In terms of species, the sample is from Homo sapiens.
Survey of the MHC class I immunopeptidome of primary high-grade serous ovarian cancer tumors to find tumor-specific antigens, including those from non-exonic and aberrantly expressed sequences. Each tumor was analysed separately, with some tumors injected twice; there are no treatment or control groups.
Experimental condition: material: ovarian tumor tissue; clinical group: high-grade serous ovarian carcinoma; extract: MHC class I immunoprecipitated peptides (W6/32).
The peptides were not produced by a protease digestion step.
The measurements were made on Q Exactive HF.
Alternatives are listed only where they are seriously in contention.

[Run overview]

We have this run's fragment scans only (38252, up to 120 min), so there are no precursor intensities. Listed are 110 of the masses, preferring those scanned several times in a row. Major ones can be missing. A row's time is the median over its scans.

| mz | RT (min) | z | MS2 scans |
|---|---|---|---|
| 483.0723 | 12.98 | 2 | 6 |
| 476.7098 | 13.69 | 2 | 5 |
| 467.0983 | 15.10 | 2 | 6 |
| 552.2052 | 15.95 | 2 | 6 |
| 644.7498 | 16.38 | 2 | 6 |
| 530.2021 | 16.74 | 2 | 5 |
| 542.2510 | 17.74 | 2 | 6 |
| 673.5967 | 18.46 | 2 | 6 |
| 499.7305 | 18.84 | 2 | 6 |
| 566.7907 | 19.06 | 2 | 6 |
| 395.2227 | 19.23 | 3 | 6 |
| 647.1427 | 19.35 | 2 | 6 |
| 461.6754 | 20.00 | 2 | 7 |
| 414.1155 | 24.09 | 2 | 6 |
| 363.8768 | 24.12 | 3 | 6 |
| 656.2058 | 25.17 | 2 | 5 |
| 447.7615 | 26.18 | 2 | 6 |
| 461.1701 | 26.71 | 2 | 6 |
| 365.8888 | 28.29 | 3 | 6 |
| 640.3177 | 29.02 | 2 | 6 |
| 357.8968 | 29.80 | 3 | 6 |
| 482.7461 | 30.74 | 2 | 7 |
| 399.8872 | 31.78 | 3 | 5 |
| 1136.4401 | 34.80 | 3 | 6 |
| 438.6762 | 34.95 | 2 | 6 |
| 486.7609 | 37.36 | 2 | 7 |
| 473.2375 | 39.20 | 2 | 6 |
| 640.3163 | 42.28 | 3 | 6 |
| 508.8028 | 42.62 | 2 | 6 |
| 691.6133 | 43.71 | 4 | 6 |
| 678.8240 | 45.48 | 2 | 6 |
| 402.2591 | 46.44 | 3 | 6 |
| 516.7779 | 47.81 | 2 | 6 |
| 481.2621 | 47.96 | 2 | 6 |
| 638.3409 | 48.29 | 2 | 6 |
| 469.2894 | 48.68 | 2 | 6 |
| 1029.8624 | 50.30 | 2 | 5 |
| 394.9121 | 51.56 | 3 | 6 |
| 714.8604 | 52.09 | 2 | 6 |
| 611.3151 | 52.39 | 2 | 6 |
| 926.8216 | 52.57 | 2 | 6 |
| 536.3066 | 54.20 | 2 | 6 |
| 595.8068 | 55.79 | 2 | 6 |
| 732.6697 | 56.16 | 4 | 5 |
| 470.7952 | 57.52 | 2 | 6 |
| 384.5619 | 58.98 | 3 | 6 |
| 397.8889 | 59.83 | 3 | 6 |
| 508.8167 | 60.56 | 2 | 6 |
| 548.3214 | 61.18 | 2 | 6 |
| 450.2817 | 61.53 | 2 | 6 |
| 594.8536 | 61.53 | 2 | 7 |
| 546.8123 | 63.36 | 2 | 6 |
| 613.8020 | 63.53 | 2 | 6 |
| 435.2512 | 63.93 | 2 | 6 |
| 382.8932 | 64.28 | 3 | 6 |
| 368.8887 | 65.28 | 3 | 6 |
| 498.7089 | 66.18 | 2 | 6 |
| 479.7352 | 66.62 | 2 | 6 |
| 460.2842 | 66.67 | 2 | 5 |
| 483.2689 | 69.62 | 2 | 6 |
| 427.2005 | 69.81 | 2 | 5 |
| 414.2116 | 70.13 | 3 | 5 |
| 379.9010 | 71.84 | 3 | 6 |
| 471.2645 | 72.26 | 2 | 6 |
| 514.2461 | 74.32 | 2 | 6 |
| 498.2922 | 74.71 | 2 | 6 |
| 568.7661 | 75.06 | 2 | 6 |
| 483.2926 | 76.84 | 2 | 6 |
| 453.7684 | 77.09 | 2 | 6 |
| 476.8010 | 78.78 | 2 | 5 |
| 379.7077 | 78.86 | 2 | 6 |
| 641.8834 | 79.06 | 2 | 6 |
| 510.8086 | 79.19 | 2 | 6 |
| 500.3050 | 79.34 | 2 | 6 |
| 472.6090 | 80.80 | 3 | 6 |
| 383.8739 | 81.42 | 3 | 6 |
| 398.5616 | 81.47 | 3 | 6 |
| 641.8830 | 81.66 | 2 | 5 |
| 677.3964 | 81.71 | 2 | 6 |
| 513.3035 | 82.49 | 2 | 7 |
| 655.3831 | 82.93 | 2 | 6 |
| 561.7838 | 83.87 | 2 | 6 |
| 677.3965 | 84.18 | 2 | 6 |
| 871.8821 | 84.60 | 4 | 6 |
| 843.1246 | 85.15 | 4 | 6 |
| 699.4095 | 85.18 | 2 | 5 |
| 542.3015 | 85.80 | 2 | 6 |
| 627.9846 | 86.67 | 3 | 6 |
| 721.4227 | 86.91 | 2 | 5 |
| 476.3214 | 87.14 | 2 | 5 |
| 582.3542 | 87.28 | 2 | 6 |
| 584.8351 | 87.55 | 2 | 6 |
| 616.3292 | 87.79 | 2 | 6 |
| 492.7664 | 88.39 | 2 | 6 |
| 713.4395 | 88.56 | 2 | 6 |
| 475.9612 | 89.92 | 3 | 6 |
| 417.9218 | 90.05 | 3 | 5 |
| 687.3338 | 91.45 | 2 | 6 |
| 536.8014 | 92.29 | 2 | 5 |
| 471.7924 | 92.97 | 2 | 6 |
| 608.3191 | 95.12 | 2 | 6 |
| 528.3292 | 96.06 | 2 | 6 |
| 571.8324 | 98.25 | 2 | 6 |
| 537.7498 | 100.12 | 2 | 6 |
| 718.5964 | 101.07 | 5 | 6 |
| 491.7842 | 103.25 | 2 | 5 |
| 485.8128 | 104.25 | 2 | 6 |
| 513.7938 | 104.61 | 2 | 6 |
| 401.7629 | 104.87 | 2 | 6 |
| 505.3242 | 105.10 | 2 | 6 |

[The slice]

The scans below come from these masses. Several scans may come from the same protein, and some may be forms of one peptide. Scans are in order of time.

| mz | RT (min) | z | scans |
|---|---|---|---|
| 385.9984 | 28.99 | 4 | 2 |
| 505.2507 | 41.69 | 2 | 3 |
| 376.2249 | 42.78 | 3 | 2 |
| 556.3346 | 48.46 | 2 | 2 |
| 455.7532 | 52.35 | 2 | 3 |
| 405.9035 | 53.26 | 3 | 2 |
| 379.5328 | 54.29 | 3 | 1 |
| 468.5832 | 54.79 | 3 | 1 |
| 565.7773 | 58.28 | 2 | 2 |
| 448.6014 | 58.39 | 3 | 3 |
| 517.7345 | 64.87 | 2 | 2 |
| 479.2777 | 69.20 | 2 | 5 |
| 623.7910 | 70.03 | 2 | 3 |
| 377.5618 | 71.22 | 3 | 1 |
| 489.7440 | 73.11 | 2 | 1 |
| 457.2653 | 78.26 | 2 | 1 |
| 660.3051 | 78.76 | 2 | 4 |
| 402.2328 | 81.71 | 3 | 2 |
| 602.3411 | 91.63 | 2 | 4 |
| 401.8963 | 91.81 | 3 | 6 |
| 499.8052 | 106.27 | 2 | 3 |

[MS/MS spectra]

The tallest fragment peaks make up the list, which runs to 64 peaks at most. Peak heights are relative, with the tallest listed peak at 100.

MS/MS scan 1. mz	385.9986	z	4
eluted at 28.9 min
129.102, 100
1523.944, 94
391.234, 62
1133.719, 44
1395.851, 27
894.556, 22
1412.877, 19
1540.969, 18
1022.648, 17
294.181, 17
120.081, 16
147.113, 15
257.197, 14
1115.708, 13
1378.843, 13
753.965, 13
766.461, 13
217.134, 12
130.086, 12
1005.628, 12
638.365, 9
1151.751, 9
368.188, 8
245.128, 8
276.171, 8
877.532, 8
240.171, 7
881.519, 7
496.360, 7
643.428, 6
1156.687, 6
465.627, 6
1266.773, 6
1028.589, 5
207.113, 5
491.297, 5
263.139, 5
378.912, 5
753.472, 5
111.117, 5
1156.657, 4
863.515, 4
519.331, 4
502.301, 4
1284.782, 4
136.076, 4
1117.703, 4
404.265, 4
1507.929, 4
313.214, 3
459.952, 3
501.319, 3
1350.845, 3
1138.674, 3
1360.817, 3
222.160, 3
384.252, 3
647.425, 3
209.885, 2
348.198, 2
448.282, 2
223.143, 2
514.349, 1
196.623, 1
Match: KKKKFSFKKPFK
Assignment confidence: 0.99
Annotation:
129.102, 100 "b2++"
1523.944, 94 "none"
391.234, 62 "y3"
1133.719, 44 "b9-NH3"
1395.851, 27 "y11-NH3"
894.556, 22 "b7"
1412.877, 19 "y11"
1540.969, 18 "precursor"
1022.648, 17 "b8"
294.181, 17 "y2"
120.081, 16 "imm. F"
147.113, 15 "y1"
257.197, 14 "b2"
1115.708, 13 "none"
1378.843, 13 "none"
753.965, 13 "none"
766.461, 13 "none"
217.134, 12 "int(PF-CO)"
130.086, 12 "y1-NH3"
1005.628, 12 "b8-NH3"
638.365, 9 "none"
1151.751, 9 "none"
368.188, 8 "none"
245.128, 8 "int(PF)"
276.171, 8 "y2-H2O"
877.532, 8 "b7-NH3"
240.171, 7 "b2-NH3"
881.519, 7 "y7"
496.360, 7 "b4-NH3"
643.428, 6 "b5-NH3"
1156.687, 6 "y9"
465.627, 6 "b11+++"
1266.773, 6 "y10-H2O"
1028.589, 5 "y8"
207.113, 5 "none"
491.297, 5 "int(KKFS)"
263.139, 5 "none"
378.912, 5 "none"
753.472, 5 "none"
111.117, 5 "none"
1156.657, 4 "none"
863.515, 4 "y7-H2O"
519.331, 4 "y4"
502.301, 4 "y4-NH3"
1284.782, 4 "y10"
136.076, 4 "none"
1117.703, 4 "none"
404.265, 4 "int(KKF)"
1507.929, 4 "none"
313.214, 3 "none"
459.952, 3 "none"
501.319, 3 "y4-H2O"
1350.845, 3 "none"
1138.674, 3 "y9-H2O"
1360.817, 3 "none"
222.160, 3 "none"
384.252, 3 "b9+++"
647.425, 3 "y5"
209.885, 2 "none"
348.198, 2 "none"
448.282, 2 "none"
223.143, 2 "none"
514.349, 1 "none"
196.623, 1 "none"

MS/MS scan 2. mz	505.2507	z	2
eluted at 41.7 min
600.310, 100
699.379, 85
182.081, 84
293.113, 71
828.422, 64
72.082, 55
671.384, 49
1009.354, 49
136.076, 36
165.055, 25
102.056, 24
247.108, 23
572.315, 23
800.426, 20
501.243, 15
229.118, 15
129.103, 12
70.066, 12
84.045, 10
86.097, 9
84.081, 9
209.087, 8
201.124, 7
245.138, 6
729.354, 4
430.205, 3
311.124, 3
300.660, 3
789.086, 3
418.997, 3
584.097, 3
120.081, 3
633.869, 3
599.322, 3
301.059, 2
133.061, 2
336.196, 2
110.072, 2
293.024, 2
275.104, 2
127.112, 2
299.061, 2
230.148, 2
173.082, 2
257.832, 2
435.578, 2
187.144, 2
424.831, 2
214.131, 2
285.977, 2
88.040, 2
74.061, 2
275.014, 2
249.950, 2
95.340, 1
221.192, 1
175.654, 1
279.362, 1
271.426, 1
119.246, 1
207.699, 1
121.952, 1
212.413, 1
Match: GRSEAVVEY
Assignment confidence: 0.99
Annotation:
600.310, 100 "b6"
699.379, 85 "b7"
182.081, 84 "y1"
293.113, 71 "y2-H2O"
828.422, 64 "b8"
72.082, 55 "imm. V"
671.384, 49 "a7"
1009.354, 49 "none"
136.076, 36 "imm. Y"
165.055, 25 "none"
102.056, 24 "imm. E"
247.108, 23 "none"
572.315, 23 "a6"
800.426, 20 "a8"
501.243, 15 "b5"
229.118, 15 "int(VE)"
129.103, 12 "none"
70.066, 12 "none"
84.045, 10 "imm. E-H2O"
86.097, 9 "none"
84.081, 9 "none"
209.087, 8 "none"
201.124, 7 "int(VE-CO)"
245.138, 6 "none"
729.354, 4 "none"
430.205, 3 "b4"
311.124, 3 "y2"
300.660, 3 "b6++"
789.086, 3 "none"
418.997, 3 "none"
584.097, 3 "none"
120.081, 3 "none"
633.869, 3 "none"
599.322, 3 "none"
301.059, 2 "none"
133.061, 2 "none"
336.196, 2 "none"
110.072, 2 "none"
293.024, 2 "none"
275.104, 2 "none"
127.112, 2 "none"
299.061, 2 "none"
230.148, 2 "none"
173.082, 2 "none"
257.832, 2 "none"
435.578, 2 "none"
187.144, 2 "none"
424.831, 2 "none"
214.131, 2 "b2"
285.977, 2 "none"
88.040, 2 "none"
74.061, 2 "none"
275.014, 2 "none"
249.950, 2 "none"
95.340, 1 "none"
221.192, 1 "none"
175.654, 1 "none"
279.362, 1 "none"
271.426, 1 "none"
119.246, 1 "none"
207.699, 1 "none"
121.952, 1 "none"
212.413, 1 "none"

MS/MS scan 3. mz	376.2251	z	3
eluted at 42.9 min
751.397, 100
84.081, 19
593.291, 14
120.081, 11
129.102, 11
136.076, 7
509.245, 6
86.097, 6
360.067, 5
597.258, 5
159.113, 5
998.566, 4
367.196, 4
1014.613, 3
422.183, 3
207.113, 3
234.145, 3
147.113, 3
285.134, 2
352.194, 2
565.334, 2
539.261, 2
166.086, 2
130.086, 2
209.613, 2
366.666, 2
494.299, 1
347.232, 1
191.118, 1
Match: KSFAKAFISK
Assignment confidence: 0.90
Annotation:
751.397, 100 "none"
84.081, 19 "imm. K-NH3"
593.291, 14 "none"
120.081, 11 "imm. F"
129.102, 11 "y1-H2O"
136.076, 7 "none"
509.245, 6 "none"
86.097, 6 "imm. L/I"
360.067, 5 "none"
597.258, 5 "none"
159.113, 5 "none"
998.566, 4 "y9"
367.196, 4 "none"
1014.613, 3 "none"
422.183, 3 "none"
207.113, 3 "none"
234.145, 3 "y2"
147.113, 3 "y1"
285.134, 2 "none"
352.194, 2 "none"
565.334, 2 "y5"
539.261, 2 "none"
166.086, 2 "none"
130.086, 2 "y1-NH3"
209.613, 2 "none"
366.666, 2 "none"
494.299, 1 "y4"
347.232, 1 "y3"
191.118, 1 "none"

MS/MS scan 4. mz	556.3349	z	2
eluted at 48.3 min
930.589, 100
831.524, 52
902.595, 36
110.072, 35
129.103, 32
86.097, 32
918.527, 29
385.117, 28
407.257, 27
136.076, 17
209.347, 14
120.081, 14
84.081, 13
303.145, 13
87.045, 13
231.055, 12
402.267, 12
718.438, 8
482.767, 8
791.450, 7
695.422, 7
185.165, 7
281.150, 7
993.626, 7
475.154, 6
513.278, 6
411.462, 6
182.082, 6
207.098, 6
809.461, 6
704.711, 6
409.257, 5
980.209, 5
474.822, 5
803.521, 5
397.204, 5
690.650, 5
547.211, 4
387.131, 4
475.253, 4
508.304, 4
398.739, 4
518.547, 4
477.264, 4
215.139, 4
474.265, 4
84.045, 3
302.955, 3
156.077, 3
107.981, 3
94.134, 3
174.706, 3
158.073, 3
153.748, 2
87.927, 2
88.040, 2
Match: KRGFTKLVY
Assignment confidence: 0.50
Could also be: RKGFTKLVY (0.40)
Different peptides fit this precursor.
Annotation, assuming the first:
930.589, 100 "b8"
831.524, 52 "b7"
902.595, 36 "a8"
110.072, 35 "none"
129.103, 32 "none"
86.097, 32 "imm. L/I"
918.527, 29 "none"
385.117, 28 "none"
407.257, 27 "b7-H2O++"
136.076, 17 "imm. Y"
209.347, 14 "none"
120.081, 14 "imm. F"
84.081, 13 "imm. K-NH3"
303.145, 13 "none"
87.045, 13 "none"
231.055, 12 "none"
402.267, 12 "none"
718.438, 8 "b6"
482.767, 8 "none"
791.450, 7 "none"
695.422, 7 "none"
185.165, 7 "none"
281.150, 7 "y2"
993.626, 7 "none"
475.154, 6 "none"
513.278, 6 "none"
411.462, 6 "none"
182.082, 6 "y1"
207.098, 6 "none"
809.461, 6 "y7-H2O"
704.711, 6 "none"
409.257, 5 "none"
980.209, 5 "none"
474.822, 5 "none"
803.521, 5 "none"
397.204, 5 "none"
690.650, 5 "none"
547.211, 4 "none"
387.131, 4 "none"
475.253, 4 "none"
508.304, 4 "none"
398.739, 4 "none"
518.547, 4 "none"
477.264, 4 "none"
215.139, 4 "none"
474.265, 4 "none"
84.045, 3 "none"
302.955, 3 "none"
156.077, 3 "none"
107.981, 3 "none"
94.134, 3 "none"
174.706, 3 "none"
158.073, 3 "none"
153.748, 2 "none"
87.927, 2 "none"
88.040, 2 "none"

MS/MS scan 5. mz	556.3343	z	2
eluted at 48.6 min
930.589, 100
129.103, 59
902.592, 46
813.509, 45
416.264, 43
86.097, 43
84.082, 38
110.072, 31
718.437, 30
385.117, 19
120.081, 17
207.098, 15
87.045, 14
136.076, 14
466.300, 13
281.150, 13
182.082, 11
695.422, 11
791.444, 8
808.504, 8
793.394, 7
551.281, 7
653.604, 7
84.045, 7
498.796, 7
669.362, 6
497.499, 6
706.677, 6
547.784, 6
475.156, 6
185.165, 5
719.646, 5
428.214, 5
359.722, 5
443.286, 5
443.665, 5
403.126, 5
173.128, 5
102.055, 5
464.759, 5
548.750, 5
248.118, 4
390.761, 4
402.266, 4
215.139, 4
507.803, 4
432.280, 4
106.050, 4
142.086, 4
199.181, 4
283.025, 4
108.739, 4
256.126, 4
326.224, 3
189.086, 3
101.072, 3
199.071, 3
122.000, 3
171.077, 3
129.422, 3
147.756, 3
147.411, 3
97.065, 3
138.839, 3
Match: KRGFTKLVY
Assignment confidence: 0.80
Annotation:
930.589, 100 "b8"
129.103, 59 "none"
902.592, 46 "a8"
813.509, 45 "b7-H2O"
416.264, 43 "b7++"
86.097, 43 "imm. L/I"
84.082, 38 "imm. K-NH3"
110.072, 31 "none"
718.437, 30 "b6"
385.117, 19 "none"
120.081, 17 "imm. F"
207.098, 15 "none"
87.045, 14 "none"
136.076, 14 "imm. Y"
466.300, 13 "none"
281.150, 13 "y2"
182.082, 11 "y1"
695.422, 11 "none"
791.444, 8 "none"
808.504, 8 "none"
793.394, 7 "none"
551.281, 7 "none"
653.604, 7 "none"
84.045, 7 "none"
498.796, 7 "none"
669.362, 6 "none"
497.499, 6 "none"
706.677, 6 "none"
547.784, 6 "none"
475.156, 6 "none"
185.165, 5 "none"
719.646, 5 "none"
428.214, 5 "none"
359.722, 5 "b6++"
443.286, 5 "none"
443.665, 5 "none"
403.126, 5 "none"
173.128, 5 "none"
102.055, 5 "none"
464.759, 5 "none"
548.750, 5 "none"
248.118, 4 "none"
390.761, 4 "none"
402.266, 4 "none"
215.139, 4 "none"
507.803, 4 "none"
432.280, 4 "none"
106.050, 4 "none"
142.086, 4 "none"
199.181, 4 "none"
283.025, 4 "none"
108.739, 4 "none"
256.126, 4 "none"
326.224, 3 "none"
189.086, 3 "none"
101.072, 3 "none"
199.071, 3 "none"
122.000, 3 "none"
171.077, 3 "none"
129.422, 3 "none"
147.756, 3 "none"
147.411, 3 "none"
97.065, 3 "none"
138.839, 3 "none"

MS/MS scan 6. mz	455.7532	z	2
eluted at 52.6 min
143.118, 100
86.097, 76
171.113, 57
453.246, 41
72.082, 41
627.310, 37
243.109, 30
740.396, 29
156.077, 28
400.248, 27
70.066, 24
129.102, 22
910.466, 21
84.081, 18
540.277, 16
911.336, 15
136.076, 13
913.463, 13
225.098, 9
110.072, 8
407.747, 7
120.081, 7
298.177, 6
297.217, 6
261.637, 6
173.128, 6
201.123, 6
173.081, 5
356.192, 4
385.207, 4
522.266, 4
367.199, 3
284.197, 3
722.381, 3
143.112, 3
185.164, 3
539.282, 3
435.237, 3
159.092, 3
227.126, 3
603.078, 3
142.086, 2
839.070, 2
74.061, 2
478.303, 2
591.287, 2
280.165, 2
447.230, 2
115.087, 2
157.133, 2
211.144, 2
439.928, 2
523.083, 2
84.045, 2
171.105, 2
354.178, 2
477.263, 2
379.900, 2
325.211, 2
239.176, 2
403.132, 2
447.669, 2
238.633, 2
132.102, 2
Match: AVLSSPLSH
Assignment confidence: 0.99
Annotation:
143.118, 100 "a2"
86.097, 76 "imm. L/I"
171.113, 57 "b2"
453.246, 41 "y4"
72.082, 41 "imm. V"
627.310, 37 "y6"
243.109, 30 "y2"
740.396, 29 "y7"
156.077, 28 "y1"
400.248, 27 "none"
70.066, 24 "imm. P"
129.102, 22 "none"
910.466, 21 "none"
84.081, 18 "none"
540.277, 16 "y5"
911.336, 15 "none"
136.076, 13 "none"
913.463, 13 "none"
225.098, 9 "y2-H2O"
110.072, 8 "imm. H"
407.747, 7 "none"
120.081, 7 "none"
298.177, 6 "int(SPL)"
297.217, 6 "none"
261.637, 6 "y5-H2O++"
173.128, 6 "int(LS-CO)"
201.123, 6 "int(LS)"
173.081, 5 "none"
356.192, 4 "y3"
385.207, 4 "int(LSSP)"
522.266, 4 "y5-H2O"
367.199, 3 "none"
284.197, 3 "b3"
722.381, 3 "y7-H2O"
143.112, 3 "none"
185.164, 3 "none"
539.282, 3 "none"
435.237, 3 "y4-H2O"
159.092, 3 "none"
227.126, 3 "y4++"
603.078, 3 "none"
142.086, 2 "none"
839.070, 2 "none"
74.061, 2 "none"
478.303, 2 "none"
591.287, 2 "none"
280.165, 2 "int(SPL-H2O)"
447.230, 2 "none"
115.087, 2 "none"
157.133, 2 "none"
211.144, 2 "int(PL)"
439.928, 2 "none"
523.083, 2 "none"
84.045, 2 "none"
171.105, 2 "none"
354.178, 2 "none"
477.263, 2 "none"
379.900, 2 "none"
325.211, 2 "none"
239.176, 2 "none"
403.132, 2 "none"
447.669, 2 "none"
238.633, 2 "none"
132.102, 2 "none"

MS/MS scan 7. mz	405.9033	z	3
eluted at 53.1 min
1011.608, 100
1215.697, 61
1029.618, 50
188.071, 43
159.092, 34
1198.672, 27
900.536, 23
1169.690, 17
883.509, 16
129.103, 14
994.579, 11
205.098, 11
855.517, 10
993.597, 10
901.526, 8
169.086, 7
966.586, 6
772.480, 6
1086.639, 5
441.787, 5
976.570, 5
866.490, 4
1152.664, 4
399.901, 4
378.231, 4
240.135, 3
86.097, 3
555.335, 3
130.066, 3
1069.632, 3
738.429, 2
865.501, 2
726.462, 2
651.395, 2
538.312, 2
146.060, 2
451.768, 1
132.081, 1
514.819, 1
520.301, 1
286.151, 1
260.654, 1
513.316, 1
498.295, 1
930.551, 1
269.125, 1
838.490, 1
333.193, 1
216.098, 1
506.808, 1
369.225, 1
Match: ERLRISQKW
Assignment confidence: 0.99
Annotation:
1011.608, 100 "b8"
1215.697, 61 "precursor"
1029.618, 50 "none"
188.071, 43 "none"
159.092, 34 "imm. W"
1198.672, 27 "none"
900.536, 23 "none"
1169.690, 17 "none"
883.509, 16 "b7"
129.103, 14 "none"
994.579, 11 "b8-NH3"
205.098, 11 "y1"
855.517, 10 "a7"
993.597, 10 "b8-H2O"
901.526, 8 "none"
169.086, 7 "none"
966.586, 6 "none"
772.480, 6 "none"
1086.639, 5 "none"
441.787, 5 "none"
976.570, 5 "none"
866.490, 4 "b7-NH3"
1152.664, 4 "none"
399.901, 4 "precursor-H2O+++"
378.231, 4 "b6++"
240.135, 3 "none"
86.097, 3 "imm. L/I"
555.335, 3 "b4"
130.066, 3 "none"
1069.632, 3 "y8-NH3"
738.429, 2 "b6-NH3"
865.501, 2 "b7-H2O"
726.462, 2 "none"
651.395, 2 "b5-NH3"
538.312, 2 "b4-NH3"
146.060, 2 "none"
451.768, 1 "none"
132.081, 1 "none"
514.819, 1 "none"
520.301, 1 "none"
286.151, 1 "b2"
260.654, 1 "none"
513.316, 1 "none"
498.295, 1 "none"
930.551, 1 "y7"
269.125, 1 "b2-NH3"
838.490, 1 "none"
333.193, 1 "y2"
216.098, 1 "int(SQ)"
506.808, 1 "none"
369.225, 1 "b6-H2O++"

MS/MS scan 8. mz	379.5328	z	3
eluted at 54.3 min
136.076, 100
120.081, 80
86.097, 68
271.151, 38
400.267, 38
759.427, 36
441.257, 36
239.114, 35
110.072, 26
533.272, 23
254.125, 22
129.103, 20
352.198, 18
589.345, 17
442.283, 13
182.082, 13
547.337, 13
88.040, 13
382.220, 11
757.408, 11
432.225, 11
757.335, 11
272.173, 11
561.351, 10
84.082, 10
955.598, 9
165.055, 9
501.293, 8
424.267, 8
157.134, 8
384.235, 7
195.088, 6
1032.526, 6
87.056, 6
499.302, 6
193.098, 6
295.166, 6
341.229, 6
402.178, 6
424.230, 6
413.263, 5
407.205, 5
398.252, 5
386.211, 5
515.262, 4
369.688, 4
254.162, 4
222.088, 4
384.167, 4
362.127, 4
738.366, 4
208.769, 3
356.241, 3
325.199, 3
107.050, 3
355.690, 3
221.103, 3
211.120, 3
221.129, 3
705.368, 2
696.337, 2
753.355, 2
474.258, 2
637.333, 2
Match: NRLGYTHLY
Assignment confidence: 0.99
Annotation:
136.076, 100 "imm. Y"
120.081, 80 "none"
86.097, 68 "imm. L/I"
271.151, 38 "b2"
400.267, 38 "none"
759.427, 36 "none"
441.257, 36 "b4"
239.114, 35 "int(TH)"
110.072, 26 "imm. H"
533.272, 23 "y4"
254.125, 22 "b2-NH3"
129.103, 20 "none"
352.198, 18 "int(THL)"
589.345, 17 "none"
442.283, 13 "none"
182.082, 13 "y1"
547.337, 13 "none"
88.040, 13 "none"
382.220, 11 "none"
757.408, 11 "none"
432.225, 11 "y3"
757.335, 11 "none"
272.173, 11 "none"
561.351, 10 "none"
84.082, 10 "none"
955.598, 9 "none"
165.055, 9 "none"
501.293, 8 "none"
424.267, 8 "none"
157.134, 8 "none"
384.235, 7 "b3"
195.088, 6 "none"
1032.526, 6 "none"
87.056, 6 "a1"
499.302, 6 "none"
193.098, 6 "none"
295.166, 6 "y2"
341.229, 6 "none"
402.178, 6 "int(YTH)"
424.230, 6 "b4-NH3"
413.263, 5 "a4"
407.205, 5 "none"
398.252, 5 "none"
386.211, 5 "none"
515.262, 4 "y4-H2O"
369.688, 4 "none"
254.162, 4 "none"
222.088, 4 "none"
384.167, 4 "int(YTH-H2O)"
362.127, 4 "none"
738.366, 4 "none"
208.769, 3 "none"
356.241, 3 "a3"
325.199, 3 "none"
107.050, 3 "none"
355.690, 3 "none"
221.103, 3 "int(TH-H2O)"
211.120, 3 "int(TH-CO)"
221.129, 3 "none"
705.368, 2 "b6"
696.337, 2 "y5"
753.355, 2 "y6"
474.258, 2 "none"
637.333, 2 "none"
Probably co-isolated: RLATFFPRK, charge 3, m/z 379.23; its peaks: 341.229 b3, 400.267 y3, 547.337 y4, 589.345 b5

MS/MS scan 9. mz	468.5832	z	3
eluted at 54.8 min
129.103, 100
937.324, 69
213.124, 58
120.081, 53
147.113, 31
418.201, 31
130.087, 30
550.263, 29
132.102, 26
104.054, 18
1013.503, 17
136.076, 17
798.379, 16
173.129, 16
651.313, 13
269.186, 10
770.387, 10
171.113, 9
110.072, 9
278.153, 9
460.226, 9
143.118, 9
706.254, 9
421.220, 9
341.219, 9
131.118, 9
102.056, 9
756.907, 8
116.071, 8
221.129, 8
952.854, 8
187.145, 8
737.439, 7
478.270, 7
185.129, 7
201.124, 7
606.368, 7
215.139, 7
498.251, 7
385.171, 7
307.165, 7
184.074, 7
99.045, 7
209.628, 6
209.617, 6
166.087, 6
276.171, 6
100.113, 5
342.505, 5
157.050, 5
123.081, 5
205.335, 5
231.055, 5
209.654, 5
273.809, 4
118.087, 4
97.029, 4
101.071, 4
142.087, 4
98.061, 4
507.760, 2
Match: RTYETFKSIMK
Assignment confidence: 0.99
Annotation:
129.103, 100 "y1-H2O"
937.324, 69 "none"
213.124, 58 "none"
120.081, 53 "imm. F"
147.113, 31 "y1"
418.201, 31 "none"
130.087, 30 "y1-NH3"
550.263, 29 "b4"
132.102, 26 "none"
104.054, 18 "imm. M"
1013.503, 17 "b8"
136.076, 17 "imm. Y"
798.379, 16 "b6"
173.129, 16 "none"
651.313, 13 "b5"
269.186, 10 "none"
770.387, 10 "a6"
171.113, 9 "none"
110.072, 9 "none"
278.153, 9 "y2"
460.226, 9 "none"
143.118, 9 "none"
706.254, 9 "none"
421.220, 9 "b3"
341.219, 9 "none"
131.118, 9 "none"
102.056, 9 "imm. E"
756.907, 8 "none"
116.071, 8 "none"
221.129, 8 "none"
952.854, 8 "none"
187.145, 8 "none"
737.439, 7 "none"
478.270, 7 "y4"
185.129, 7 "none"
201.124, 7 "none"
606.368, 7 "y5"
215.139, 7 "none"
498.251, 7 "b8-H2O++"
385.171, 7 "none"
307.165, 7 "none"
184.074, 7 "none"
99.045, 7 "none"
209.628, 6 "none"
209.617, 6 "none"
166.087, 6 "none"
276.171, 6 "none"
100.113, 5 "none"
342.505, 5 "none"
157.050, 5 "none"
123.081, 5 "none"
205.335, 5 "none"
231.055, 5 "none"
209.654, 5 "none"
273.809, 4 "none"
118.087, 4 "none"
97.029, 4 "none"
101.071, 4 "none"
142.087, 4 "none"
98.061, 4 "none"
507.760, 2 "none"

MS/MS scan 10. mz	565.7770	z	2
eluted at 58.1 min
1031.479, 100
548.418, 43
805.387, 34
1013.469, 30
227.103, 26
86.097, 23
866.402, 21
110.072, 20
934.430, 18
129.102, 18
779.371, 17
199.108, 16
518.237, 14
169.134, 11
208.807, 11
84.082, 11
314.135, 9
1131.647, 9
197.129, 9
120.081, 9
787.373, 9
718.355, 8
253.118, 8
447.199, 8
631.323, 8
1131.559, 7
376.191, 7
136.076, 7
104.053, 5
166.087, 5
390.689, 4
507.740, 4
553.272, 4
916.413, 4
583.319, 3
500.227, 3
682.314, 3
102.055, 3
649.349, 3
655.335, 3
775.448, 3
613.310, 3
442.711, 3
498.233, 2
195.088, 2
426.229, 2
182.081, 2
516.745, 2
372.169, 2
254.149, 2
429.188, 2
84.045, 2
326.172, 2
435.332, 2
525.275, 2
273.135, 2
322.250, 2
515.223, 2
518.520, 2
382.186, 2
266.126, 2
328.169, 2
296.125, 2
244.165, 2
Match: VPESSLAGHSF
Assignment confidence: 0.99
Annotation:
1031.479, 100 "y10"
548.418, 43 "none"
805.387, 34 "y8"
1013.469, 30 "y10-H2O"
227.103, 26 "int(PE)"
86.097, 23 "imm. L/I"
866.402, 21 "none"
110.072, 20 "imm. H"
934.430, 18 "y9"
129.102, 18 "none"
779.371, 17 "none"
199.108, 16 "int(PE-CO)"
518.237, 14 "y5"
169.134, 11 "a2"
208.807, 11 "none"
84.082, 11 "none"
314.135, 9 "int(PES)"
1131.647, 9 "none"
197.129, 9 "b2"
120.081, 9 "imm. F"
787.373, 9 "y8-H2O"
718.355, 8 "y7"
253.118, 8 "y2"
447.199, 8 "y4"
631.323, 8 "y6"
1131.559, 7 "none"
376.191, 7 "none"
136.076, 7 "none"
104.053, 5 "none"
166.087, 5 "y1"
390.689, 4 "none"
507.740, 4 "none"
553.272, 4 "none"
916.413, 4 "y9-H2O"
583.319, 3 "none"
500.227, 3 "none"
682.314, 3 "none"
102.055, 3 "imm. E"
649.349, 3 "none"
655.335, 3 "none"
775.448, 3 "none"
613.310, 3 "none"
442.711, 3 "none"
498.233, 2 "none"
195.088, 2 "int(GH)"
426.229, 2 "none"
182.081, 2 "none"
516.745, 2 "none"
372.169, 2 "y3-H2O"
254.149, 2 "none"
429.188, 2 "y4-H2O"
84.045, 2 "imm. E-H2O"
326.172, 2 "b3"
435.332, 2 "none"
525.275, 2 "none"
273.135, 2 "none"
322.250, 2 "none"
515.223, 2 "none"
518.520, 2 "none"
382.186, 2 "none"
266.126, 2 "int(AGH)"
328.169, 2 "none"
296.125, 2 "int(PES-H2O)"
244.165, 2 "none"

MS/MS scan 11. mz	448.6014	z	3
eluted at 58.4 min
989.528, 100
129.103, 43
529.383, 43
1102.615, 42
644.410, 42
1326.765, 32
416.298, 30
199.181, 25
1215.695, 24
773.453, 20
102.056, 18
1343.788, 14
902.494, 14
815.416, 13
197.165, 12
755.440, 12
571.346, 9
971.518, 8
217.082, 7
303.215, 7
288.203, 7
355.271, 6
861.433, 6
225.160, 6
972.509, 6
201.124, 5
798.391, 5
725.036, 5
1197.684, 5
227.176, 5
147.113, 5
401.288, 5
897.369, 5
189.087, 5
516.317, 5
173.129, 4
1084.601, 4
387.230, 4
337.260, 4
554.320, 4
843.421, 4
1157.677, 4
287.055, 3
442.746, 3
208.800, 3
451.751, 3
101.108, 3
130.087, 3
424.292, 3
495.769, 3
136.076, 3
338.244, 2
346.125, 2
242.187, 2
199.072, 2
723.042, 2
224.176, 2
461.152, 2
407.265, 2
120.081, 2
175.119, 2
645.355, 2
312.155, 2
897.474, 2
Match: KLISEEDLLRK
Assignment confidence: 0.99
Annotation:
989.528, 100 "y8"
129.103, 43 "y1-H2O"
529.383, 43 "y4"
1102.615, 42 "y9"
644.410, 42 "y5"
1326.765, 32 "none"
416.298, 30 "y3"
199.181, 25 "int(LI-CO)"
1215.695, 24 "y10"
773.453, 20 "y6"
102.056, 18 "imm. E"
1343.788, 14 "precursor"
902.494, 14 "y7"
815.416, 13 "b7"
197.165, 12 "none"
755.440, 12 "y6-H2O"
571.346, 9 "b5"
971.518, 8 "y8-H2O"
217.082, 7 "int(SE)"
303.215, 7 "y2"
288.203, 7 "none"
355.271, 6 "b3"
861.433, 6 "none"
225.160, 6 "b2-NH3"
972.509, 6 "y8-NH3"
201.124, 5 "int(IS)"
798.391, 5 "b7-NH3"
725.036, 5 "none"
1197.684, 5 "b10"
227.176, 5 "int(LI)"
147.113, 5 "y1"
401.288, 5 "none"
897.369, 5 "none"
189.087, 5 "int(SE-CO)"
516.317, 5 "none"
173.129, 4 "int(IS-CO)"
1084.601, 4 "y9-H2O"
387.230, 4 "y6++"
337.260, 4 "b3-H2O"
554.320, 4 "b5-NH3"
843.421, 4 "none"
1157.677, 4 "none"
287.055, 3 "none"
442.746, 3 "y7-H2O++"
208.800, 3 "none"
451.751, 3 "y7++"
101.108, 3 "a1"
130.087, 3 "y1-NH3"
424.292, 3 "b4-H2O"
495.769, 3 "none"
136.076, 3 "none"
338.244, 2 "b3-NH3"
346.125, 2 "int(SEE)"
242.187, 2 "b2"
199.072, 2 "int(SE-H2O)"
723.042, 2 "none"
224.176, 2 "b2-H2O"
461.152, 2 "int(SEED)"
407.265, 2 "none"
120.081, 2 "none"
175.119, 2 "none"
645.355, 2 "none"
312.155, 2 "none"
897.474, 2 "none"

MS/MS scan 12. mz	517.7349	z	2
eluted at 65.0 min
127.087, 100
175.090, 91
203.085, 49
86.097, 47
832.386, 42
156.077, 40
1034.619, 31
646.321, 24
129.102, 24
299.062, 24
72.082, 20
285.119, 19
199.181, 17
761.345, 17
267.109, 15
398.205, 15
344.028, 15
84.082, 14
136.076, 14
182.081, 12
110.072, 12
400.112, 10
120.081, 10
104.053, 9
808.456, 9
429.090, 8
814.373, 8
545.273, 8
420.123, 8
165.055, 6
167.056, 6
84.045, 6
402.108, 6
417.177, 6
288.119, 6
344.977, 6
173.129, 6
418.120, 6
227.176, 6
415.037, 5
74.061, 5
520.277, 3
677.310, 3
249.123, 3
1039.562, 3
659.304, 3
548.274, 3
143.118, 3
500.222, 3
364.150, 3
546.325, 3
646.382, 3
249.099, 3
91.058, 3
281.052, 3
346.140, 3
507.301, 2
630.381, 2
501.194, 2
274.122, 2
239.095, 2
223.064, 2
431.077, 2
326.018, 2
Match: AMADTFLEH
Assignment confidence: 0.99
Annotation:
127.087, 100 "none"
175.090, 91 "a2"
203.085, 49 "b2"
86.097, 47 "imm. L/I"
832.386, 42 "y7"
156.077, 40 "y1"
1034.619, 31 "none"
646.321, 24 "y5"
129.102, 24 "none"
299.062, 24 "none"
72.082, 20 "none"
285.119, 19 "y2"
199.181, 17 "none"
761.345, 17 "y6"
267.109, 15 "y2-H2O"
398.205, 15 "y3"
344.028, 15 "none"
84.082, 14 "none"
136.076, 14 "none"
182.081, 12 "none"
110.072, 12 "imm. H"
400.112, 10 "none"
120.081, 10 "imm. F"
104.053, 9 "imm. M"
808.456, 9 "none"
429.090, 8 "none"
814.373, 8 "y7-H2O"
545.273, 8 "y4"
420.123, 8 "none"
165.055, 6 "none"
167.056, 6 "none"
84.045, 6 "imm. E-H2O"
402.108, 6 "none"
417.177, 6 "none"
288.119, 6 "int(ADT)"
344.977, 6 "none"
173.129, 6 "none"
418.120, 6 "none"
227.176, 6 "none"
415.037, 5 "none"
74.061, 5 "imm. T"
520.277, 3 "none"
677.310, 3 "none"
249.123, 3 "int(TF)"
1039.562, 3 "none"
659.304, 3 "none"
548.274, 3 "none"
143.118, 3 "none"
500.222, 3 "none"
364.150, 3 "int(DTF)"
546.325, 3 "none"
646.382, 3 "none"
249.099, 3 "none"
91.058, 3 "none"
281.052, 3 "none"
346.140, 3 "int(DTF-H2O)"
507.301, 2 "none"
630.381, 2 "none"
501.194, 2 "none"
274.122, 2 "b3"
239.095, 2 "none"
223.064, 2 "none"
431.077, 2 "none"
326.018, 2 "none"

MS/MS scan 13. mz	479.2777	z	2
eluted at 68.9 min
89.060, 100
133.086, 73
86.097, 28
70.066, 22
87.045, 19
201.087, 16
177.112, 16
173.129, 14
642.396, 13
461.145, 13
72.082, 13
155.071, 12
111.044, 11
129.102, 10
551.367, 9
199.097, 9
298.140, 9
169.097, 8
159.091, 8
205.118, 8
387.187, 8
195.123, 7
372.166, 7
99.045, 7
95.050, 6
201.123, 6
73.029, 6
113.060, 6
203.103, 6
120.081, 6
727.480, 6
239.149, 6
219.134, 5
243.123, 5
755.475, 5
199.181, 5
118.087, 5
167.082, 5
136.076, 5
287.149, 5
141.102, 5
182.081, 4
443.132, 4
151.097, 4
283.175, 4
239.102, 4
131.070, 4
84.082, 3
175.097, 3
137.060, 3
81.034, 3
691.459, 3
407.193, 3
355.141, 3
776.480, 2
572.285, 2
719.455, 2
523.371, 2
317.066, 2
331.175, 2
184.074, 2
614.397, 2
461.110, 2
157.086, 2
Match: ARIPLPAGY
Assignment confidence: 0.75
Annotation:
89.060, 100 "none"
133.086, 73 "none"
86.097, 28 "imm. L/I"
70.066, 22 "imm. P"
87.045, 19 "none"
201.087, 16 "none"
177.112, 16 "none"
173.129, 14 "none"
642.396, 13 "none"
461.145, 13 "none"
72.082, 13 "none"
155.071, 12 "none"
111.044, 11 "none"
129.102, 10 "none"
551.367, 9 "b5"
199.097, 9 "none"
298.140, 9 "none"
169.097, 8 "none"
159.091, 8 "none"
205.118, 8 "none"
387.187, 8 "none"
195.123, 7 "none"
372.166, 7 "none"
99.045, 7 "none"
95.050, 6 "none"
201.123, 6 "none"
73.029, 6 "none"
113.060, 6 "none"
203.103, 6 "none"
120.081, 6 "none"
727.480, 6 "none"
239.149, 6 "none"
219.134, 5 "none"
243.123, 5 "none"
755.475, 5 "none"
199.181, 5 "none"
118.087, 5 "none"
167.082, 5 "none"
136.076, 5 "imm. Y"
287.149, 5 "none"
141.102, 5 "none"
182.081, 4 "y1"
443.132, 4 "none"
151.097, 4 "none"
283.175, 4 "none"
239.102, 4 "y2"
131.070, 4 "none"
84.082, 3 "none"
175.097, 3 "none"
137.060, 3 "none"
81.034, 3 "none"
691.459, 3 "a7"
407.193, 3 "y4"
355.141, 3 "none"
776.480, 2 "b8"
572.285, 2 "none"
719.455, 2 "b7"
523.371, 2 "a5"
317.066, 2 "none"
331.175, 2 "none"
184.074, 2 "none"
614.397, 2 "none"
461.110, 2 "none"
157.086, 2 "none"

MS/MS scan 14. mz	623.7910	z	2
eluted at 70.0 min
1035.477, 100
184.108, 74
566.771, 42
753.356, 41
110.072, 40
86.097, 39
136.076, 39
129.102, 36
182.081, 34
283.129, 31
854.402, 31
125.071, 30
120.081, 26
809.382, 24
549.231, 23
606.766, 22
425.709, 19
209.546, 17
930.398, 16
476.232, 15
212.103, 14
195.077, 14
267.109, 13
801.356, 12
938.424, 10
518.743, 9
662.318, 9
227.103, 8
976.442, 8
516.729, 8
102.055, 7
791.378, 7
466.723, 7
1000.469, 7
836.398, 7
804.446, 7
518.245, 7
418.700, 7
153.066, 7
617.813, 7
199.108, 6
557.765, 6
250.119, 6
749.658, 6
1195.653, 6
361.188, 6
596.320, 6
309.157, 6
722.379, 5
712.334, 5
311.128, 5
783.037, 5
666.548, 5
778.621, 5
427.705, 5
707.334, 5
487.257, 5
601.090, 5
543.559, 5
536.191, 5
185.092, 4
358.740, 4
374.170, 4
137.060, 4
Match: NPPEFLHETY
Assignment confidence: 0.99
Annotation:
1035.477, 100 "y8"
184.108, 74 "a2"
566.771, 42 "y9++"
753.356, 41 "int(PEFLHE)"
110.072, 40 "imm. H"
86.097, 39 "imm. L/I"
136.076, 39 "imm. Y"
129.102, 36 "none"
182.081, 34 "y1"
283.129, 31 "y2"
854.402, 31 "none"
125.071, 30 "none"
120.081, 26 "imm. F"
809.382, 24 "y6"
549.231, 23 "y4"
606.766, 22 "none"
425.709, 19 "none"
209.546, 17 "none"
930.398, 16 "none"
476.232, 15 "none"
212.103, 14 "b2"
195.077, 14 "b2-NH3"
267.109, 13 "int(HE)"
801.356, 12 "none"
938.424, 10 "y7"
518.743, 9 "none"
662.318, 9 "y5"
227.103, 8 "int(PE)"
976.442, 8 "none"
516.729, 8 "none"
102.055, 7 "imm. E"
791.378, 7 "y6-H2O"
466.723, 7 "none"
1000.469, 7 "none"
836.398, 7 "none"
804.446, 7 "none"
518.245, 7 "y8++"
418.700, 7 "none"
153.066, 7 "none"
617.813, 7 "none"
199.108, 6 "int(PE-CO)"
557.765, 6 "y9-H2O++"
250.119, 6 "none"
749.658, 6 "none"
1195.653, 6 "none"
361.188, 6 "none"
596.320, 6 "none"
309.157, 6 "b3"
722.379, 5 "none"
712.334, 5 "none"
311.128, 5 "none"
783.037, 5 "none"
666.548, 5 "none"
778.621, 5 "none"
427.705, 5 "none"
707.334, 5 "none"
487.257, 5 "int(PEFL)"
601.090, 5 "none"
543.559, 5 "none"
536.191, 5 "none"
185.092, 4 "none"
358.740, 4 "none"
374.170, 4 "int(PEF)"
137.060, 4 "none"

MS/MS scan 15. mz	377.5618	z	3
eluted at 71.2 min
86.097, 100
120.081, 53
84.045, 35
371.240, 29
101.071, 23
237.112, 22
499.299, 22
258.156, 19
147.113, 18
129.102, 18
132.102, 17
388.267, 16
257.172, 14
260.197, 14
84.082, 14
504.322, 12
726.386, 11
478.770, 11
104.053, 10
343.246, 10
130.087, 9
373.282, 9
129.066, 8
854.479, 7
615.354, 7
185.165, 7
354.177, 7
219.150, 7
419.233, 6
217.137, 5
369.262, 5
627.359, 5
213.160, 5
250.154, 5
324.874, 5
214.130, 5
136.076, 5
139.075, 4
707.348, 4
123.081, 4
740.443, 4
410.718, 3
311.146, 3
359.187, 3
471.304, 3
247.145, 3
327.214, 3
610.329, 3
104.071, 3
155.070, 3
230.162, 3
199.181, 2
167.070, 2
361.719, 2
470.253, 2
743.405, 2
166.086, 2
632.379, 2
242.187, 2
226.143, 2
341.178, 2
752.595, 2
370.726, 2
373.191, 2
Match: RTLQQMLLK
Assignment confidence: 0.99
Annotation:
86.097, 100 "imm. L/I"
120.081, 53 "none"
84.045, 35 "imm. Q-NH3"
371.240, 29 "b3"
101.071, 23 "imm. Q"
237.112, 22 "none"
499.299, 22 "b4"
258.156, 19 "b2"
147.113, 18 "y1"
129.102, 18 "y1-H2O"
132.102, 17 "none"
388.267, 16 "none"
257.172, 14 "none"
260.197, 14 "y2"
84.082, 14 "imm. K-NH3"
504.322, 12 "y4"
726.386, 11 "none"
478.770, 11 "none"
104.053, 10 "imm. M"
343.246, 10 "a3"
130.087, 9 "y1-NH3"
373.282, 9 "y3"
129.066, 8 "none"
854.479, 7 "none"
615.354, 7 "y5-NH3"
185.165, 7 "none"
354.177, 7 "none"
219.150, 7 "none"
419.233, 6 "none"
217.137, 5 "none"
369.262, 5 "none"
627.359, 5 "b5"
213.160, 5 "none"
250.154, 5 "b4++"
324.874, 5 "none"
214.130, 5 "none"
136.076, 5 "none"
139.075, 4 "none"
707.348, 4 "none"
123.081, 4 "none"
740.443, 4 "none"
410.718, 3 "none"
311.146, 3 "none"
359.187, 3 "none"
471.304, 3 "a4"
247.145, 3 "none"
327.214, 3 "none"
610.329, 3 "b5-NH3"
104.071, 3 "none"
155.070, 3 "none"
230.162, 3 "a2"
199.181, 2 "none"
167.070, 2 "none"
361.719, 2 "none"
470.253, 2 "none"
743.405, 2 "y6-NH3"
166.086, 2 "none"
632.379, 2 "y5"
242.187, 2 "y2-H2O"
226.143, 2 "none"
341.178, 2 "none"
752.595, 2 "none"
370.726, 2 "none"
373.191, 2 "int(QML)"

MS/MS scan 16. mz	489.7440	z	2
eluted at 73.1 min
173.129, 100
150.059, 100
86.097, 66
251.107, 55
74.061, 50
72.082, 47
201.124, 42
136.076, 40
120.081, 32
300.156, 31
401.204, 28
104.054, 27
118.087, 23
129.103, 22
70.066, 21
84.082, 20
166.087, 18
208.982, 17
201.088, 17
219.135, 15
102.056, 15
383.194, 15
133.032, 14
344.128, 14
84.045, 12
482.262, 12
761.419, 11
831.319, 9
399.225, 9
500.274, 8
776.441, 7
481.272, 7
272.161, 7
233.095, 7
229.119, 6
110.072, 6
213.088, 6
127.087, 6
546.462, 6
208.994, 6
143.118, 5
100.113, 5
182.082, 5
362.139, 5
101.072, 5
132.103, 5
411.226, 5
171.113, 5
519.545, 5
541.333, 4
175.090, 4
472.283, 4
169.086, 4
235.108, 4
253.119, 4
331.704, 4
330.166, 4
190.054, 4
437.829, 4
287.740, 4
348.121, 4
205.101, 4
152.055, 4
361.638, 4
Match: TVAEVVETM
Assignment confidence: 0.99
Annotation:
173.129, 100 "a2"
150.059, 100 "y1"
86.097, 66 "none"
251.107, 55 "y2"
74.061, 50 "a1"
72.082, 47 "imm. V"
201.124, 42 "b2"
136.076, 40 "none"
120.081, 32 "none"
300.156, 31 "int(VAE)"
401.204, 28 "b4"
104.054, 27 "imm. M"
118.087, 23 "none"
129.103, 22 "none"
70.066, 21 "none"
84.082, 20 "none"
166.087, 18 "none"
208.982, 17 "none"
201.088, 17 "int(AE)"
219.135, 15 "none"
102.056, 15 "imm. E"
383.194, 15 "b4-H2O"
133.032, 14 "none"
344.128, 14 "none"
84.045, 12 "imm. E-H2O"
482.262, 12 "b5-H2O"
761.419, 11 "none"
831.319, 9 "none"
399.225, 9 "int(VAEV)"
500.274, 8 "b5"
776.441, 7 "none"
481.272, 7 "none"
272.161, 7 "b3"
233.095, 7 "y2-H2O"
229.119, 6 "int(EV)"
110.072, 6 "none"
213.088, 6 "none"
127.087, 6 "none"
546.462, 6 "none"
208.994, 6 "none"
143.118, 5 "int(VA-CO)"
100.113, 5 "none"
182.082, 5 "none"
362.139, 5 "y3-H2O"
101.072, 5 "none"
132.103, 5 "none"
411.226, 5 "none"
171.113, 5 "int(VA)"
519.545, 5 "none"
541.333, 4 "none"
175.090, 4 "none"
472.283, 4 "none"
169.086, 4 "none"
235.108, 4 "none"
253.119, 4 "none"
331.704, 4 "none"
330.166, 4 "int(VET)"
190.054, 4 "none"
437.829, 4 "none"
287.740, 4 "none"
348.121, 4 "none"
205.101, 4 "none"
152.055, 4 "none"
361.638, 4 "none"

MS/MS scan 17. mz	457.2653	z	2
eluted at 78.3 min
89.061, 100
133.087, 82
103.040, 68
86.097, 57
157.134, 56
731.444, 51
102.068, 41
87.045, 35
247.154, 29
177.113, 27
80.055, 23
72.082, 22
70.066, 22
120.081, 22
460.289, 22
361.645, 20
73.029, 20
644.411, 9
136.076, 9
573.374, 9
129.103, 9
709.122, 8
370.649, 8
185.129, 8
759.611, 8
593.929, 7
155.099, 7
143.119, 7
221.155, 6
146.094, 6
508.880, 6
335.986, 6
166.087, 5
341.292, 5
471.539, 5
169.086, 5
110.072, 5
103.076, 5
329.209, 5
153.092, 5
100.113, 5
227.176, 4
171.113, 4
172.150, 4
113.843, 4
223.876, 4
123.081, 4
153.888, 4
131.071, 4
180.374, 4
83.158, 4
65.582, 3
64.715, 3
Match: unidentified

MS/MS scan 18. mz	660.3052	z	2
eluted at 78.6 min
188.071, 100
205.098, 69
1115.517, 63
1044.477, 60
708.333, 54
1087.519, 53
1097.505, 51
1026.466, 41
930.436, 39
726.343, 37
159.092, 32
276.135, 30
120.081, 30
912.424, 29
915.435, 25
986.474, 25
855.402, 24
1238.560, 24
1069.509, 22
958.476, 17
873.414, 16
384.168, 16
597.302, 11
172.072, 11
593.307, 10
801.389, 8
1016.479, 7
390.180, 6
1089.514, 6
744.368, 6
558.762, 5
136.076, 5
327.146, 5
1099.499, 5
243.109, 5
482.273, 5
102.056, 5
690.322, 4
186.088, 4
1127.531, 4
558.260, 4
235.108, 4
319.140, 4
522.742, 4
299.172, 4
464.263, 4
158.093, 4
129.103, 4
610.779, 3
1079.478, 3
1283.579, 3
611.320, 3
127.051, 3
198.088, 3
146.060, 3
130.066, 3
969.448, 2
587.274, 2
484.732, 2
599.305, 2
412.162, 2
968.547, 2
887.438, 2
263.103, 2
Match: EPRVEDFGNAW
Assignment confidence: 0.99
Annotation:
188.071, 100 "none"
205.098, 69 "y1"
1115.517, 63 "b10"
1044.477, 60 "b9"
708.333, 54 "b6-H2O"
1087.519, 53 "a10"
1097.505, 51 "b10-H2O"
1026.466, 41 "b9-H2O"
930.436, 39 "b8"
726.343, 37 "b6"
159.092, 32 "imm. W"
276.135, 30 "y2"
120.081, 30 "imm. F"
912.424, 29 "b8-H2O"
915.435, 25 "none"
986.474, 25 "none"
855.402, 24 "b7-H2O"
1238.560, 24 "none"
1069.509, 22 "none"
958.476, 17 "none"
873.414, 16 "b7"
384.168, 16 "none"
597.302, 11 "int(PRVED)"
172.072, 11 "int(GN)"
593.307, 10 "b5-H2O"
801.389, 8 "none"
1016.479, 7 "a9"
390.180, 6 "y3"
1089.514, 6 "none"
744.368, 6 "int(PRVEDF)"
558.762, 5 "none"
136.076, 5 "none"
327.146, 5 "none"
1099.499, 5 "none"
243.109, 5 "int(GNA)"
482.273, 5 "b4"
102.056, 5 "a1"
690.322, 4 "none"
186.088, 4 "int(NA)"
1127.531, 4 "none"
558.260, 4 "b10++"
235.108, 4 "int(DF-CO)"
319.140, 4 "int(FGN)"
522.742, 4 "b9++"
299.172, 4 "none"
464.263, 4 "b4-H2O"
158.093, 4 "int(NA-CO)"
129.103, 4 "none"
610.779, 3 "none"
1079.478, 3 "none"
1283.579, 3 "none"
611.320, 3 "b5"
127.051, 3 "none"
198.088, 3 "none"
146.060, 3 "none"
130.066, 3 "none"
969.448, 2 "none"
587.274, 2 "y10-NH3++"
484.732, 2 "none"
599.305, 2 "none"
412.162, 2 "none"
968.547, 2 "none"
887.438, 2 "none"
263.103, 2 "int(DF)"

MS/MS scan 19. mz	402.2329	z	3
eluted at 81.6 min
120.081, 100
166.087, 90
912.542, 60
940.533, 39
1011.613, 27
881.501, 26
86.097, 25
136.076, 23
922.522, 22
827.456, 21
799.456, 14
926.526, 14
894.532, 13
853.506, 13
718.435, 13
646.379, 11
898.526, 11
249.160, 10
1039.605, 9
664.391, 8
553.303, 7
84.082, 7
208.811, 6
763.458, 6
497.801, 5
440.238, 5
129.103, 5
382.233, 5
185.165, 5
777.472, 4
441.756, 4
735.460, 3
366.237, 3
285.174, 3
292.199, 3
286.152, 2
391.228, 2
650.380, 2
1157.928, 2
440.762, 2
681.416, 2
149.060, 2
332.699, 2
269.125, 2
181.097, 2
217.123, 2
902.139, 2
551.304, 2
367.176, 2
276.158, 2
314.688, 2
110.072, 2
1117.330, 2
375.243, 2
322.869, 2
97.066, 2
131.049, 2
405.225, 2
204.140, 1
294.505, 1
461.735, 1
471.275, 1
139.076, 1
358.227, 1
Match: ERHKLYLVF
Assignment confidence: 0.99
Annotation:
120.081, 100 "imm. F"
166.087, 90 "y1"
912.542, 60 "a7"
940.533, 39 "b7"
1011.613, 27 "a8"
881.501, 26 "none"
86.097, 25 "imm. L/I"
136.076, 23 "imm. Y"
922.522, 22 "b7-H2O"
827.456, 21 "b6"
799.456, 14 "a6"
926.526, 14 "none"
894.532, 13 "none"
853.506, 13 "none"
718.435, 13 "none"
646.379, 11 "b5-H2O"
898.526, 11 "none"
249.160, 10 "none"
1039.605, 9 "b8"
664.391, 8 "b5"
553.303, 7 "none"
84.082, 7 "imm. K-NH3"
208.811, 6 "none"
763.458, 6 "none"
497.801, 5 "none"
440.238, 5 "none"
129.103, 5 "none"
382.233, 5 "none"
185.165, 5 "none"
777.472, 4 "none"
441.756, 4 "none"
735.460, 3 "none"
366.237, 3 "none"
285.174, 3 "none"
292.199, 3 "none"
286.152, 2 "b2"
391.228, 2 "none"
650.380, 2 "none"
1157.928, 2 "none"
440.762, 2 "none"
681.416, 2 "none"
149.060, 2 "none"
332.699, 2 "b5++"
269.125, 2 "b2-NH3"
181.097, 2 "none"
217.123, 2 "none"
902.139, 2 "none"
551.304, 2 "b4"
367.176, 2 "none"
276.158, 2 "b4++"
314.688, 2 "none"
110.072, 2 "imm. H"
1117.330, 2 "none"
375.243, 2 "none"
322.869, 2 "none"
97.066, 2 "none"
131.049, 2 "none"
405.225, 2 "b6-H2O++"
204.140, 1 "none"
294.505, 1 "none"
461.735, 1 "none"
471.275, 1 "none"
139.076, 1 "none"
358.227, 1 "none"

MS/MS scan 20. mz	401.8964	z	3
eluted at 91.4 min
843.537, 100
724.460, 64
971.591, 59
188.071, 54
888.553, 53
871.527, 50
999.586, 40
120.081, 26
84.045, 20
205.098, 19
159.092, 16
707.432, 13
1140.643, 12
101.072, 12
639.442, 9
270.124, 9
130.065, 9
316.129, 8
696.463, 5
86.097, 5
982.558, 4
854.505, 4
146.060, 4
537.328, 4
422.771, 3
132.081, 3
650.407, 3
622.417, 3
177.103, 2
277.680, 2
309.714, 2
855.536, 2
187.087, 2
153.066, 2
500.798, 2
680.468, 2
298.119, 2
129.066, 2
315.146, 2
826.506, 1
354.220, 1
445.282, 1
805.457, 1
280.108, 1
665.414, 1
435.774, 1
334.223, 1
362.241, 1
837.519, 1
Match: RRALGIGFQW
Assignment confidence: 0.99
Annotation:
843.537, 100 "a8"
724.460, 64 "b7"
971.591, 59 "a9"
188.071, 54 "none"
888.553, 53 "none"
871.527, 50 "b8"
999.586, 40 "b9"
120.081, 26 "imm. F"
84.045, 20 "imm. Q-NH3"
205.098, 19 "y1"
159.092, 16 "imm. W"
707.432, 13 "b7-NH3"
1140.643, 12 "none"
101.072, 12 "imm. Q"
639.442, 9 "none"
270.124, 9 "none"
130.065, 9 "none"
316.129, 8 "y2-NH3"
696.463, 5 "a7"
86.097, 5 "imm. L/I"
982.558, 4 "b9-NH3"
854.505, 4 "b8-NH3"
146.060, 4 "none"
537.328, 4 "b5-NH3"
422.771, 3 "none"
132.081, 3 "none"
650.407, 3 "b6-NH3"
622.417, 3 "none"
177.103, 2 "none"
277.680, 2 "b5++"
309.714, 2 "none"
855.536, 2 "none"
187.087, 2 "y1-H2O"
153.066, 2 "none"
500.798, 2 "none"
680.468, 2 "none"
298.119, 2 "none"
129.066, 2 "none"
315.146, 2 "y2-H2O"
826.506, 1 "none"
354.220, 1 "b7-NH3++"
445.282, 1 "none"
805.457, 1 "none"
280.108, 1 "none"
665.414, 1 "none"
435.774, 1 "none"
334.223, 1 "b6++"
362.241, 1 "none"
837.519, 1 "none"

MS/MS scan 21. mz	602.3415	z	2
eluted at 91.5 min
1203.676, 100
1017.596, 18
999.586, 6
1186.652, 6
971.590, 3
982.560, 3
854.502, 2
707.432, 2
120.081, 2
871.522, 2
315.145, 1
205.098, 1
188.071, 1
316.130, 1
The same neutral mass as scan 20, at another charge and at about the same time. Shared peaks include scan 20's b8, b9 and y1.
Match: RRALGIGFQW
Assignment confidence: 0.60
Annotation:
1203.676, 100 "precursor"
1017.596, 18 "none"
999.586, 6 "b9"
1186.652, 6 "none"
971.590, 3 "a9"
982.560, 3 "b9-NH3"
854.502, 2 "b8-NH3"
707.432, 2 "b7-NH3"
120.081, 2 "imm. F"
871.522, 2 "b8"
315.145, 1 "y2-H2O"
205.098, 1 "y1"
188.071, 1 "none"
316.130, 1 "y2-NH3"

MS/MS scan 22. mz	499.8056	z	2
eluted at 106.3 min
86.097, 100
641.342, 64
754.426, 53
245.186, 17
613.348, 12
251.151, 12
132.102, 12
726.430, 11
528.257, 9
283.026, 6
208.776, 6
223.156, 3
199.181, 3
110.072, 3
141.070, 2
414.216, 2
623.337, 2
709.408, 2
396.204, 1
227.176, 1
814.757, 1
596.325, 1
Match: HLYGGIILL
Assignment confidence: 0.99
Annotation:
86.097, 100 "imm. L/I"
641.342, 64 "b6"
754.426, 53 "b7"
245.186, 17 "y2"
613.348, 12 "a6"
251.151, 12 "b2"
132.102, 12 "y1"
726.430, 11 "a7"
528.257, 9 "b5"
283.026, 6 "none"
208.776, 6 "none"
223.156, 3 "a2"
199.181, 3 "none"
110.072, 3 "imm. H"
141.070, 2 "none"
414.216, 2 "b3"
623.337, 2 "b6-H2O"
709.408, 2 "none"
396.204, 1 "b3-H2O"
227.176, 1 "y2-H2O"
814.757, 1 "none"
596.325, 1 "none"

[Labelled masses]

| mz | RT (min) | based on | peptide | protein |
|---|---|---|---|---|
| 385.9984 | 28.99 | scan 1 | KKKKFSFKKPFK | MARCKSL1 |
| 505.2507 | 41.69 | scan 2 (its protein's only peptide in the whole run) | GRSEAVVEY | SND1 (rests on one peptide) |
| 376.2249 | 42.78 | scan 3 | KSFAKAFISK | VWF |
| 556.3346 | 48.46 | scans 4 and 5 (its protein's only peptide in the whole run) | KRGFTKLVY (uncertain) | GNA11 (or a close relative), if the peptide is right (rests on one peptide) |
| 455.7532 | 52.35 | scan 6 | AVLSSPLSH | VWF |
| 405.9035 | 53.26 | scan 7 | ERLRISQKW | VWF |
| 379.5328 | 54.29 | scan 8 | NRLGYTHLY | DDOST |
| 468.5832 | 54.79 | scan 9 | RTYETFKSIMK | RELA |
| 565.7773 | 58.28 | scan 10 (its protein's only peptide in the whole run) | VPESSLAGHSF | SUMO3 (rests on one peptide) |
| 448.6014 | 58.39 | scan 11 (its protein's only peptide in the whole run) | KLISEEDLLRK | MYC (rests on one peptide) |
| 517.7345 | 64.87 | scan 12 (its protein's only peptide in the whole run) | AMADTFLEH | PKM (or a close relative) (rests on one peptide) |
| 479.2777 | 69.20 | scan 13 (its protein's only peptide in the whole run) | ARIPLPAGY (uncertain) | LSS, if the peptide is right (rests on one peptide) |
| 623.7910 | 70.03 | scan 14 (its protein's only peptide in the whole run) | NPPEFLHETY | CDH11 (rests on one peptide) |
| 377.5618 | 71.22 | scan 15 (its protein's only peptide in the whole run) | RTLQQMLLK | ITPR3 (rests on one peptide) |
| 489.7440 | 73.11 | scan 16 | TVAEVVETM | VCL |
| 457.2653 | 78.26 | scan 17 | unassigned | - |
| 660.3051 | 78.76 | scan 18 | EPRVEDFGNAW | VWF |
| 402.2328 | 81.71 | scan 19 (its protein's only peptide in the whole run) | ERHKLYLVF | NUP107 (rests on one peptide) |
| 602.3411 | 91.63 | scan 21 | RRALGIGFQW (uncertain) | ANTXR1, if the peptide is right |
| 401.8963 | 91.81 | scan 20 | RRALGIGFQW | ANTXR1 |
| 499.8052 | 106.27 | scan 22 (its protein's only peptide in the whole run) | HLYGGIILL | ABHD13 (rests on one peptide) |

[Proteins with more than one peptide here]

- Scans 3, 6, 7 and 18: 4 peptides of von Willebrand factor (VWF, P04275). These scans cover residues 543-553, 751-759, 1305-1313 and 1711-1720 of its 2813 residues.